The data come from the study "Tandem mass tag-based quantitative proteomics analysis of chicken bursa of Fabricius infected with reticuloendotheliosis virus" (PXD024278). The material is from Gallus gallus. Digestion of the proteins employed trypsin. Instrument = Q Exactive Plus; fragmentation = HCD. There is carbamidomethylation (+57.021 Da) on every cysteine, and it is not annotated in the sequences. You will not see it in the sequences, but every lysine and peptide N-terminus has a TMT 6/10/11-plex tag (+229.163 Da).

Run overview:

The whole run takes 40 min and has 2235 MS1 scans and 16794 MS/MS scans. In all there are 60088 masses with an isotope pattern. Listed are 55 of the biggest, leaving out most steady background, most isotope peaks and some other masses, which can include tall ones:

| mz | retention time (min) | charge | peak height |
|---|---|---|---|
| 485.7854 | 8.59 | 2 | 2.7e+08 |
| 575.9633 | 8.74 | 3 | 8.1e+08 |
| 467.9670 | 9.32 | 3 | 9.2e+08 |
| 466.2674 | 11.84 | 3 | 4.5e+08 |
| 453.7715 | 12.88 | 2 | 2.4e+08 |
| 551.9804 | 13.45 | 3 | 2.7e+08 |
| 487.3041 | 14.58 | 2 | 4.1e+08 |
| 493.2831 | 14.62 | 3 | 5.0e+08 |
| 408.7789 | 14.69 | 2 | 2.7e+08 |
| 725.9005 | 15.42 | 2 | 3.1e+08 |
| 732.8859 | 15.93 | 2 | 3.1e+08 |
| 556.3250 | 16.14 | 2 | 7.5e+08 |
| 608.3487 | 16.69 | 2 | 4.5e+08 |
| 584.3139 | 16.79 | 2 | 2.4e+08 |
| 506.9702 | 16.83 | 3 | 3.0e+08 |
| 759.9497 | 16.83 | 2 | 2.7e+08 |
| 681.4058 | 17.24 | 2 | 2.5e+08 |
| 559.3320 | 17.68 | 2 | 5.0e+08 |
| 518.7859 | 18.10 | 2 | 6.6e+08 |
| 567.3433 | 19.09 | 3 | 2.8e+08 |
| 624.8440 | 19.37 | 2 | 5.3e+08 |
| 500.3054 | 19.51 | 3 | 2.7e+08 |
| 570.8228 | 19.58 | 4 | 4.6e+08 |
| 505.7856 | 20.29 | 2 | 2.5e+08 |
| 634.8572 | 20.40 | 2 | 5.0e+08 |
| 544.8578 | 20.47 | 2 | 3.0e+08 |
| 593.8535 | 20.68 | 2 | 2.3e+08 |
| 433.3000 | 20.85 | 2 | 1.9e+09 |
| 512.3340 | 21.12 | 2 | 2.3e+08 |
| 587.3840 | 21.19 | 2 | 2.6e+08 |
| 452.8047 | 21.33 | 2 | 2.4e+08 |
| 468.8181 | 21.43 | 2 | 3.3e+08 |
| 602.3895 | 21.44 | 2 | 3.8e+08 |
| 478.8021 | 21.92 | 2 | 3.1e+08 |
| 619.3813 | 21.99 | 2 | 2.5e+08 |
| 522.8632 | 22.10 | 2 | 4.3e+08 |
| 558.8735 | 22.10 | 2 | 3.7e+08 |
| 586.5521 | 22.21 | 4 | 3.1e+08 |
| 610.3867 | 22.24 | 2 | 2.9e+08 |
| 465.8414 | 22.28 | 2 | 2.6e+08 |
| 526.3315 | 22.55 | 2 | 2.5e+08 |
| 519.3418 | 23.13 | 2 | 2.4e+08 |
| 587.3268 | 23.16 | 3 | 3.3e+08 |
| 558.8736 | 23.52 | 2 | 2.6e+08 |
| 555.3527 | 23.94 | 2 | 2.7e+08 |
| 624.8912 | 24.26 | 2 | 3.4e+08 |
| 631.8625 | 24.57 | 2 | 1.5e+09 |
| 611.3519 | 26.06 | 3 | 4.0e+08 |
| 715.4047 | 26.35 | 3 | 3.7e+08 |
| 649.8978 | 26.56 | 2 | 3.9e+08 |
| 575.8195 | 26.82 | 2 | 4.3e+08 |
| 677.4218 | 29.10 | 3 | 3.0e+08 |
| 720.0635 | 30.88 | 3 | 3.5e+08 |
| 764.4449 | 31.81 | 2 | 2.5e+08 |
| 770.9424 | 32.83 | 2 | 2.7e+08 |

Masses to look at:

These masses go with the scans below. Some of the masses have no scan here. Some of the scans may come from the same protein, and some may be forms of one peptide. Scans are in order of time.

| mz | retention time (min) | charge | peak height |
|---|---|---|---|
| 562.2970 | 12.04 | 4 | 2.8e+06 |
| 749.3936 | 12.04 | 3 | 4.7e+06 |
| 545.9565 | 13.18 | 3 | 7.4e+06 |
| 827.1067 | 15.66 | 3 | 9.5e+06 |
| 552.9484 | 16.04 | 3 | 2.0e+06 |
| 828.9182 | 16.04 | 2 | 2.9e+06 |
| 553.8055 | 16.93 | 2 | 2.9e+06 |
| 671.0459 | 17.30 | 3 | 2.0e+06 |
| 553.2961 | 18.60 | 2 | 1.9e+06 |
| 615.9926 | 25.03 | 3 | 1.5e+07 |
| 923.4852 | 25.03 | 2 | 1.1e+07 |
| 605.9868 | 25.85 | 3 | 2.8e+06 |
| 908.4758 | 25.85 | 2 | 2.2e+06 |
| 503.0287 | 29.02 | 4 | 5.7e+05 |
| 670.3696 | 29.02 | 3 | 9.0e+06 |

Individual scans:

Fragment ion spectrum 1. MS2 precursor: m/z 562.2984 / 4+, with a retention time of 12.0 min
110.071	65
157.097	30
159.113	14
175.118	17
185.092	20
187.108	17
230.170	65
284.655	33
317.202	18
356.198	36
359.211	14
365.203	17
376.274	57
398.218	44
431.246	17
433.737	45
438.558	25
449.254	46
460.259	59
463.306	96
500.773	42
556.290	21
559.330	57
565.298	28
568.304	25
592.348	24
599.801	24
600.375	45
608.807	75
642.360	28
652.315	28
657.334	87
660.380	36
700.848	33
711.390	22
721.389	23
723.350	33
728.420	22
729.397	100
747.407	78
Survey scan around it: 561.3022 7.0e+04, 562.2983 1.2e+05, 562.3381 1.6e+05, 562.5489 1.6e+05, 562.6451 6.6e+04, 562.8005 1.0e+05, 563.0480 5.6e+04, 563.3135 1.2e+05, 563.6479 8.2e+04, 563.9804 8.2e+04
Match: ETVTSVSPSESGQQHSK
Assignment confidence: 99%
Protein: SEC23-interacting protein (SEC23IP, A0A8V0XG70)
Fragment assignments:
110.071	65	imm H
157.097	30	internal-SP-CO
159.113	14	internal-SV-CO
175.118	17	?
185.092	20	internal-SP
187.108	17	internal-SV
230.170	65	tag ion
284.655	33	?
317.202	18	?
356.198	36	y4-NH3++
359.211	14	b1
365.203	17	?
376.274	57	y1
398.218	44	?
431.246	17	?
433.737	45	?
438.558	25	y10+++
449.254	46	?
460.259	59	b2
463.306	96	y2
500.773	42	y7++
556.290	21	y8-H2O++
559.330	57	b3
565.298	28	y8++
568.304	25	?
592.348	24	?
599.801	24	y9-H2O++
600.375	45	?
608.807	75	y9++
642.360	28	b4-H2O
652.315	28	?
657.334	87	y10++
660.380	36	b4
700.848	33	y11++
711.390	22	y4-NH3
721.389	23	?
723.350	33	?
728.420	22	y4
729.397	100	b5-H2O
747.407	78	b5

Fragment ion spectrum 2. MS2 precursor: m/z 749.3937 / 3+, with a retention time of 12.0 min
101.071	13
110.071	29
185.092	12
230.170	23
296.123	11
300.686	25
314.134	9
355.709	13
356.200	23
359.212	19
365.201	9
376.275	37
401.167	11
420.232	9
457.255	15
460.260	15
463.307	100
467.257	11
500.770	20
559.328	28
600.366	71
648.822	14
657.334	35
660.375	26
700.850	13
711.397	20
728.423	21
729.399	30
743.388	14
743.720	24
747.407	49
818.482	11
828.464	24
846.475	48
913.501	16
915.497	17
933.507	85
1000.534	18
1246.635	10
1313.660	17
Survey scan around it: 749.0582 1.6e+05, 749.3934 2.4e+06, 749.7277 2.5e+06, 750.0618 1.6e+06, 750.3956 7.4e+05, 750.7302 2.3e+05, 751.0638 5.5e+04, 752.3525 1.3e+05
Same neutral mass as scan 1, in a different charge state and at about the same time. Shared peaks include that scan's b4, b5, y1, y2, y4, y7++, y10++ and y11++.
Match: ETVTSVSPSESGQQHSK
Assignment confidence: 99%
Protein: SEC23-interacting protein (SEC23IP, A0A8V0XG70)
Fragment assignments:
101.071	13	imm Q
110.071	29	imm H
185.092	12	internal-SP
230.170	23	tag ion
296.123	11	internal-PSE-H2O
300.686	25	y3++
314.134	9	internal-PSE
355.709	13	y4-H2O++
356.200	23	y4-NH3++
359.212	19	b1
365.201	9	?
376.275	37	y1
401.167	11	internal-SPSE
420.232	9	y5-NH3++
457.255	15	y6++
460.260	15	b2
463.307	100	y2
467.257	11	?
500.770	20	y7++
559.328	28	b3
600.366	71	y3
648.822	14	y10-NH3++
657.334	35	y10++
660.375	26	b4
700.850	13	y11++
711.397	20	y4-NH3
728.423	21	y4
729.399	30	b5-H2O
743.388	14	precursor-H2O+++
743.720	24	precursor-NH3+++
747.407	49	b5
818.482	11	a6
828.464	24	b6-H2O
846.475	48	b6
913.501	16	y6
915.497	17	b7-H2O
933.507	85	b7
1000.534	18	y7
1246.635	10	b10
1313.660	17	y10

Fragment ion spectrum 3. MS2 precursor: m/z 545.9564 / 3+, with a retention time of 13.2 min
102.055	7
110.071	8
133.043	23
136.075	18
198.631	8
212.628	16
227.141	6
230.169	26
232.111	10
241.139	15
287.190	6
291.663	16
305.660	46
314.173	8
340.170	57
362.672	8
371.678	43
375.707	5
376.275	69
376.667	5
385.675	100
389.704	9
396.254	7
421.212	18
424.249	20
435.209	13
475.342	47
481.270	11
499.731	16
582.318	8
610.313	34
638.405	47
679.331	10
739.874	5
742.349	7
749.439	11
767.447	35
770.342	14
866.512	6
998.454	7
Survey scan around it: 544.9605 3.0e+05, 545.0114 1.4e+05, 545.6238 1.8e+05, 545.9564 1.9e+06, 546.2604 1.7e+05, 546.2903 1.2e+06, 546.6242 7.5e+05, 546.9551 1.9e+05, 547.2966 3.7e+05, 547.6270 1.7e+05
Match: GHGECVEYVK
Assignment confidence: 99%
Protein: Histone deacetylase 3 (HDAC3, P56520)
Fragment assignments:
102.055	7	imm E
110.071	8	imm H
133.043	23	imm C(cam)
136.075	18	imm Y
198.631	8	?
212.628	16	b2++
227.141	6	?
230.169	26	tag ion
232.111	10	?
241.139	15	b3++
287.190	6	b1
291.663	16	?
305.660	46	b4++
314.173	8	?
340.170	57	?
362.672	8	?
371.678	43	?
375.707	5	?
376.275	69	y1
376.667	5	b5-H2O++
385.675	100	b5++
389.704	9	?
396.254	7	a2
421.212	18	?
424.249	20	b2
435.209	13	b6++
475.342	47	y2
481.270	11	b3
499.731	16	b7++
582.318	8	a4
610.313	34	b4
638.405	47	y3
679.331	10	?
739.874	5	?
742.349	7	a5
749.439	11	y4-H2O
767.447	35	y4
770.342	14	b5
866.512	6	y5
998.454	7	b7

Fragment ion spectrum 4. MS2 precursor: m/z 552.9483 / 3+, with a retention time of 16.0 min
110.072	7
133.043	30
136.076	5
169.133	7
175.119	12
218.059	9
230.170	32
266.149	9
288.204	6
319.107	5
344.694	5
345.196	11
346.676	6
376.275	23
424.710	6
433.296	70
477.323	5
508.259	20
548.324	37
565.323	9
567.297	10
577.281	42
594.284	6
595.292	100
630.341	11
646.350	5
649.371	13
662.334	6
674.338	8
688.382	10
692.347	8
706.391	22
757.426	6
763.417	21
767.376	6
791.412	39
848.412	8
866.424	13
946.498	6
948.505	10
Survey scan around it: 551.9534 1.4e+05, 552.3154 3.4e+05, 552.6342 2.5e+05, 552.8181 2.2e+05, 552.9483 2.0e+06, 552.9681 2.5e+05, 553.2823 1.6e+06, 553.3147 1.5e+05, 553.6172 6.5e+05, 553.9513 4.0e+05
Match: DYSPVCGTDGK
Assignment confidence: 99%
Protein: Trypsin inhibitor ClTI-1 (P85000)
Fragment assignments:
110.072	7	?
133.043	30	imm C(cam)
136.076	5	imm Y
169.133	7	?
175.119	12	?
218.059	9	internal-CG
230.170	32	tag ion
266.149	9	y3-NH3++
288.204	6	?
319.107	5	internal-CGT
344.694	5	y5-H2O++
345.196	11	b1
346.676	6	?
376.275	23	y1
424.710	6	y6-H2O++
433.296	70	y2
477.323	5	?
508.259	20	b2
548.324	37	y3
565.323	9	?
567.297	10	a3
577.281	42	b3-H2O
594.284	6	?
595.292	100	b3
630.341	11	?
646.350	5	?
649.371	13	y4
662.334	6	?
674.338	8	b4-H2O
688.382	10	y5-H2O
692.347	8	b4
706.391	22	y5
757.426	6	?
763.417	21	a5
767.376	6	?
791.412	39	b5
848.412	8	y6-H2O
866.424	13	y6
946.498	6	?
948.505	10	?

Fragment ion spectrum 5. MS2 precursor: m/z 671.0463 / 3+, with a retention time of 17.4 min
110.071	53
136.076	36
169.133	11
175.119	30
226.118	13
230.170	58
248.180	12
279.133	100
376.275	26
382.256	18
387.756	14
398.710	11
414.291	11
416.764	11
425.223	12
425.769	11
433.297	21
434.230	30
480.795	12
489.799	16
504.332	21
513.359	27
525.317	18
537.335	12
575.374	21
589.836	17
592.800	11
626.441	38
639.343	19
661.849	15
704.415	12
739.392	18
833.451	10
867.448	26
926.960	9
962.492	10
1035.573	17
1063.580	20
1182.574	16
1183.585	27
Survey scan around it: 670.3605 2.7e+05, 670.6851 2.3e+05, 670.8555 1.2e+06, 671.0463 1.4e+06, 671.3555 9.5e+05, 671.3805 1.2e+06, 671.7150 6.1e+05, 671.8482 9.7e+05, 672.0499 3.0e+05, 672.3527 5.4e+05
Match: ALVIHSQAEEEAAGK
Assignment confidence: 99%
Protein: C2H2-type domain-containing protein (A0A8V1A2Z2)
Fragment assignments:
110.071	53	imm H
136.076	36	?
169.133	11	?
175.119	30	?
226.118	13	?
230.170	58	tag ion
248.180	12	?
279.133	100	?
376.275	26	y1
382.256	18	b5++
387.756	14	?
398.710	11	?
414.291	11	b2
416.764	11	b6-H2O++
425.223	12	?
425.769	11	b6++
433.297	21	y2
434.230	30	?
480.795	12	b7-H2O++
489.799	16	b7++
504.332	21	y3
513.359	27	b3
525.317	18	b8++
537.335	12	?
575.374	21	y4
589.836	17	b9++
592.800	11	?
626.441	38	b4
639.343	19	?
661.849	15	?
704.415	12	y5
739.392	18	?
833.451	10	y6
867.448	26	?
926.960	9	?
962.492	10	y7
1035.573	17	?
1063.580	20	?
1182.574	16	?
1183.585	27	?

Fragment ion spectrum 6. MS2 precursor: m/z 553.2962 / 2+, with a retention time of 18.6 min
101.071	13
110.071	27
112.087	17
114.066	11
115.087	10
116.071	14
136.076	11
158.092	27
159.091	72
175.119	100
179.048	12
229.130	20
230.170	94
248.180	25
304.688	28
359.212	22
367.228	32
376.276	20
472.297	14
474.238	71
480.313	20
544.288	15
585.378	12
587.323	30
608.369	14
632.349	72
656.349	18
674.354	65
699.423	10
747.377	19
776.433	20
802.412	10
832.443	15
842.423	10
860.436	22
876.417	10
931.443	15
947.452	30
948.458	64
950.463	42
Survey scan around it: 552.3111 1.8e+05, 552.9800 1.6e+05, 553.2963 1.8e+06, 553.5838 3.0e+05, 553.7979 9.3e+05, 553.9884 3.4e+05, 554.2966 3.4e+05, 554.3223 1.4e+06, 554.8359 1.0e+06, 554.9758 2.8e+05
Match: EDLSWAR
Assignment confidence: 99%
Protein: Tetratricopeptide repeat domain 33 (TTC33, F1NB44)
Fragment assignments:
101.071	13	?
110.071	27	?
112.087	17	imm R-NH3
114.066	11	?
115.087	10	?
116.071	14	?
136.076	11	?
158.092	27	y1-NH3
159.091	72	imm W
175.119	100	y1
179.048	12	?
229.130	20	y2-NH3
230.170	94	tag ion
248.180	25	?
304.688	28	?
359.212	22	b1
367.228	32	?
376.276	20	?
472.297	14	?
474.238	71	b2
480.313	20	?
544.288	15	precursor-H2O++
585.378	12	?
587.323	30	b3
608.369	14	?
632.349	72	y5
656.349	18	b4-H2O
674.354	65	b4
699.423	10	?
747.377	19	y6
776.433	20	?
802.412	10	?
832.443	15	a5
842.423	10	b5-H2O
860.436	22	b5
876.417	10	?
931.443	15	?
947.452	30	?
948.458	64	?
950.463	42	?

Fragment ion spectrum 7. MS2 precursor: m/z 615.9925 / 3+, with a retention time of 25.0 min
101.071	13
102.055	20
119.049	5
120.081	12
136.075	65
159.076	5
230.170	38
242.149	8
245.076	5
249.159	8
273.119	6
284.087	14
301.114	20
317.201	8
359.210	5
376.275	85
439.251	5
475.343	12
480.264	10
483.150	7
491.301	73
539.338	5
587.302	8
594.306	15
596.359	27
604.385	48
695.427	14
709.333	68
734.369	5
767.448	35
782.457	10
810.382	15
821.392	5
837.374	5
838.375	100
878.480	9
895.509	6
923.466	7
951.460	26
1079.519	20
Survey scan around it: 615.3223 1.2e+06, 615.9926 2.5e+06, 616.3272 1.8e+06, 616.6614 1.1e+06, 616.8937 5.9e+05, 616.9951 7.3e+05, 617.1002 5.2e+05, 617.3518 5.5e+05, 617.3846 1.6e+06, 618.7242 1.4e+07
Match: SYNDELQYLDK
Assignment confidence: 99%
Protein: RNA-splicing ligase RtcB homolog (RTCB, F1NYI3)
Fragment assignments:
101.071	13	imm Q
102.055	20	imm E
119.049	5	?
120.081	12	?
136.075	65	imm Y
159.076	5	?
230.170	38	tag ion
242.149	8	internal-LQ
245.076	5	internal-DE
249.159	8	?
273.119	6	?
284.087	14	?
301.114	20	?
317.201	8	b1
359.210	5	?
376.275	85	y1
439.251	5	y5-H2O++
475.343	12	?
480.264	10	b2
483.150	7	?
491.301	73	y2
539.338	5	?
587.302	8	?
594.306	15	b3
596.359	27	?
604.385	48	y3
695.427	14	?
709.333	68	b4
734.369	5	?
767.448	35	y4
782.457	10	?
810.382	15	a5
821.392	5	?
837.374	5	?
838.375	100	b5
878.480	9	y5-NH3
895.509	6	y5
923.466	7	a6
951.460	26	b6
1079.519	20	b7

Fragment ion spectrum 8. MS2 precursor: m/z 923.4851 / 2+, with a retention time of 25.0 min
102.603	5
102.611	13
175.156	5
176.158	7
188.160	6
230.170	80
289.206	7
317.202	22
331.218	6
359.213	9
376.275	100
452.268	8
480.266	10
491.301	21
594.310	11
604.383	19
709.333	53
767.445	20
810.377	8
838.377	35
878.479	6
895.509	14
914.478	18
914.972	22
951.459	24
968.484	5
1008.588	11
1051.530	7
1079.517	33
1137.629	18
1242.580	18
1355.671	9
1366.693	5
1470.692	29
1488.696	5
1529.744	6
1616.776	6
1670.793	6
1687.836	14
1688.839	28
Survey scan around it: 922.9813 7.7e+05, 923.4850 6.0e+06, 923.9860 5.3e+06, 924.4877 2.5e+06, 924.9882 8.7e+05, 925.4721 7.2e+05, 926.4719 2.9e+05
Same neutral mass as scan 7, in a different charge state and at about the same time. Shared peaks include scan 7's b5, b6, b7, y1, y2, y3, y4 and y5.
Match: SYNDELQYLDK
Assignment confidence: 99%
Protein: RNA-splicing ligase RtcB homolog (RTCB, F1NYI3)
Fragment assignments:
102.603	5	?
102.611	13	?
175.156	5	?
176.158	7	?
188.160	6	?
230.170	80	tag ion
289.206	7	a1
317.202	22	b1
331.218	6	?
359.213	9	?
376.275	100	y1
452.268	8	a2
480.266	10	b2
491.301	21	y2
594.310	11	b3
604.383	19	y3
709.333	53	b4
767.445	20	y4
810.377	8	a5
838.377	35	b5
878.479	6	y5-NH3
895.509	14	y5
914.478	18	precursor-H2O++
914.972	22	precursor-NH3++
951.459	24	b6
968.484	5	?
1008.588	11	y6
1051.530	7	a7
1079.517	33	b7
1137.629	18	y7
1242.580	18	b8
1355.671	9	b9
1366.693	5	y9
1470.692	29	b10
1488.696	5	?
1529.744	6	?
1616.776	6	?
1670.793	6	?
1687.836	14	?
1688.839	28	?

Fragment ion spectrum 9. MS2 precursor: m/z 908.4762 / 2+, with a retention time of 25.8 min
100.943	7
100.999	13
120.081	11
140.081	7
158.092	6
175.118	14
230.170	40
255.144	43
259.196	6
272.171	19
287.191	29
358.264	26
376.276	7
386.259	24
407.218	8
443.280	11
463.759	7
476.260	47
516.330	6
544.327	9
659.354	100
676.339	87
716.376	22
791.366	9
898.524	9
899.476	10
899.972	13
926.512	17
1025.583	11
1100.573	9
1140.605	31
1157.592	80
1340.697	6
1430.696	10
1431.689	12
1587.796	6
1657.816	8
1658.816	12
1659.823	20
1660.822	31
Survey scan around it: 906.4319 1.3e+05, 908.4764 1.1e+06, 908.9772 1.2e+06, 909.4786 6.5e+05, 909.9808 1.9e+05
Match: GVGTDGPLVDAEGFPR
Assignment confidence: 99%
Protein: 26S proteasome non-ATPase regulatory subunit 9 (RCJMB04_16d3, Q5ZJS1)
Fragment assignments:
100.943	7	?
100.999	13	?
120.081	11	imm F
140.081	7	?
158.092	6	y1-NH3
175.118	14	y1
230.170	40	tag ion
255.144	43	y2-NH3
259.196	6	a1
272.171	19	y2
287.191	29	b1
358.264	26	a2
376.276	7	?
386.259	24	b2
407.218	8	?
443.280	11	b3
463.759	7	?
476.260	47	y4
516.330	6	a4
544.327	9	b4
659.354	100	b5
676.339	87	y6
716.376	22	b6
791.366	9	y7
898.524	9	?
899.476	10	precursor-H2O++
899.972	13	precursor-H2O++ iso1
926.512	17	b8
1025.583	11	b9
1100.573	9	y10
1140.605	31	b10
1157.592	80	y11
1340.697	6	b12
1430.696	10	y14
1431.689	12	y14 iso1
1587.796	6	?
1657.816	8	?
1658.816	12	?
1659.823	20	?
1660.822	31	?

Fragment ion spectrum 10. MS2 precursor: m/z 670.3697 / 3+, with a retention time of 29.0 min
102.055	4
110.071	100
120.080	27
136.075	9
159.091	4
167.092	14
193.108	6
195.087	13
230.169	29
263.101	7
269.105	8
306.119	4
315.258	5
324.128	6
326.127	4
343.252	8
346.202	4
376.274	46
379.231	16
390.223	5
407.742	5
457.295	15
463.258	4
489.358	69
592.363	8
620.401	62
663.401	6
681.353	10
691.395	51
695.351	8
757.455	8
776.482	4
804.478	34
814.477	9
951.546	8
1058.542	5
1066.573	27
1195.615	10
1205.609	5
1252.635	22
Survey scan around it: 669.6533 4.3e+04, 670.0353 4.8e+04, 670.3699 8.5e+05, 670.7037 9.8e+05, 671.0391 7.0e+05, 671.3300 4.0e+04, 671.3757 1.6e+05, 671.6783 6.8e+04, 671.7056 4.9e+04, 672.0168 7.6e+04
Match: LNYAIFDEGHMLK
Assignment confidence: 99%
Protein: DNA helicase (SMARCAD1, A0A8V0XPD1)
Fragment assignments:
102.055	4	imm E
110.071	100	imm H
120.080	27	imm F
136.075	9	imm Y
159.091	4	?
167.092	14	internal-GH-CO
193.108	6	?
195.087	13	internal-GH
230.169	29	tag ion
263.101	7	internal-FD
269.105	8	internal-HM
306.119	4	internal-EGH-H2O
315.258	5	a1
324.128	6	internal-EGH
326.127	4	internal-GHM
343.252	8	b1
346.202	4	?
376.274	46	y1
379.231	16	y4++
390.223	5	?
407.742	5	y5++
457.295	15	b2
463.258	4	y6-H2O++
489.358	69	y2
592.363	8	a3
620.401	62	y3
663.401	6	a4
681.353	10	?
691.395	51	b4
695.351	8	b10++
757.455	8	y4
776.482	4	a5
804.478	34	b5
814.477	9	y5
951.546	8	b6
1058.542	5	y7
1066.573	27	b7
1195.615	10	b8
1205.609	5	y8
1252.635	22	b9

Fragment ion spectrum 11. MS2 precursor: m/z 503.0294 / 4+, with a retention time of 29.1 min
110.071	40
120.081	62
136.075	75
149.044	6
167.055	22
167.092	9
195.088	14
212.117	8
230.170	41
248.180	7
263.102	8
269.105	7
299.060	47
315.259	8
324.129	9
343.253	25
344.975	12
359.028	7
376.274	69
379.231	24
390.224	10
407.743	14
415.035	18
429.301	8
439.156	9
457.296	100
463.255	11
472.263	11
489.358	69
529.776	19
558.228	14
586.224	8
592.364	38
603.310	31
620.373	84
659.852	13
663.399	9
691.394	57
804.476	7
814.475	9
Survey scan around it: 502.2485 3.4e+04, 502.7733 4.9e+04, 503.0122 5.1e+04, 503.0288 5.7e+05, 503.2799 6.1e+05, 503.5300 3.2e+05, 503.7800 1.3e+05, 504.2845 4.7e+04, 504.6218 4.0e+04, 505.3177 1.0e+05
Same neutral mass as scan 10, at another charge and at about the same time. Recurring here: that scan's b2, b4, b5, y1, y2, y4++, y5 and y5++.
Match: LNYAIFDEGHMLK
Assignment confidence: 99%
Protein: DNA helicase (SMARCAD1, A0A8V0XPD1)
Fragment assignments:
110.071	40	imm H
120.081	62	imm F
136.075	75	imm Y
149.044	6	?
167.055	22	?
167.092	9	internal-GH-CO
195.088	14	internal-GH
212.117	8	?
230.170	41	tag ion
248.180	7	?
263.102	8	internal-FD
269.105	7	internal-HM
299.060	47	?
315.259	8	a1
324.129	9	internal-EGH
343.253	25	b1
344.975	12	?
359.028	7	?
376.274	69	y1
379.231	24	y4++
390.224	10	?
407.743	14	y5++
415.035	18	?
429.301	8	a2
439.156	9	internal-DEGH
457.296	100	b2
463.255	11	y6-H2O++
472.263	11	y6++
489.358	69	y2
529.776	19	y7++
558.228	14	?
586.224	8	?
592.364	38	a3
603.310	31	y8++
620.373	84	?
659.852	13	y9++
663.399	9	a4
691.394	57	b4
804.476	7	b5
814.475	9	y5

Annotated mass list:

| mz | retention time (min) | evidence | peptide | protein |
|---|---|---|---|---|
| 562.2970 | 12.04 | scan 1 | ETVTSVSPSESGQQHSK | SEC23IP |
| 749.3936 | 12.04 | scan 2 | ETVTSVSPSESGQQHSK | SEC23IP |
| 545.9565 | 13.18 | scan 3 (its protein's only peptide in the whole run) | GHGECVEYVK | HDAC3 (rests on one peptide) |
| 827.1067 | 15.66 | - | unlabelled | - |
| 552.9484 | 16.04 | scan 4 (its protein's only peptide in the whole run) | DYSPVCGTDGK | Trypsin inhibitor ClTI-1 (P85000) (rests on one peptide) |
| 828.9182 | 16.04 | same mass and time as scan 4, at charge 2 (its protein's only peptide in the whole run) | DYSPVCGTDGK | Trypsin inhibitor ClTI-1 (P85000) (rests on one peptide) |
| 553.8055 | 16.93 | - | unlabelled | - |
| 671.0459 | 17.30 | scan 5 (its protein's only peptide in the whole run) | ALVIHSQAEEEAAGK | C2H2-type domain-containing protein (A0A8V1A2Z2) (rests on one peptide) |
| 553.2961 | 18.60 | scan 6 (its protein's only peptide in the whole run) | EDLSWAR | TTC33 (rests on one peptide) |
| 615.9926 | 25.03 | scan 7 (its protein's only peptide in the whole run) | SYNDELQYLDK | RTCB (rests on one peptide) |
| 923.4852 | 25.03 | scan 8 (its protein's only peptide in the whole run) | SYNDELQYLDK | RTCB (rests on one peptide) |
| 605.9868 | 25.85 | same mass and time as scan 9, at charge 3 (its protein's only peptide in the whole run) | GVGTDGPLVDAEGFPR | 26S proteasome non-ATPase regulatory subunit 9 (Q5ZJS1) (rests on one peptide) |
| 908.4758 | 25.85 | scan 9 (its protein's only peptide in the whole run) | GVGTDGPLVDAEGFPR | 26S proteasome non-ATPase regulatory subunit 9 (Q5ZJS1) (rests on one peptide) |
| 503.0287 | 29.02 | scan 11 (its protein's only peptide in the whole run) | LNYAIFDEGHMLK | SMARCAD1 (rests on one peptide) |
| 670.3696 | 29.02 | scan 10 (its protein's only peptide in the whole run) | LNYAIFDEGHMLK | SMARCAD1 (rests on one peptide) |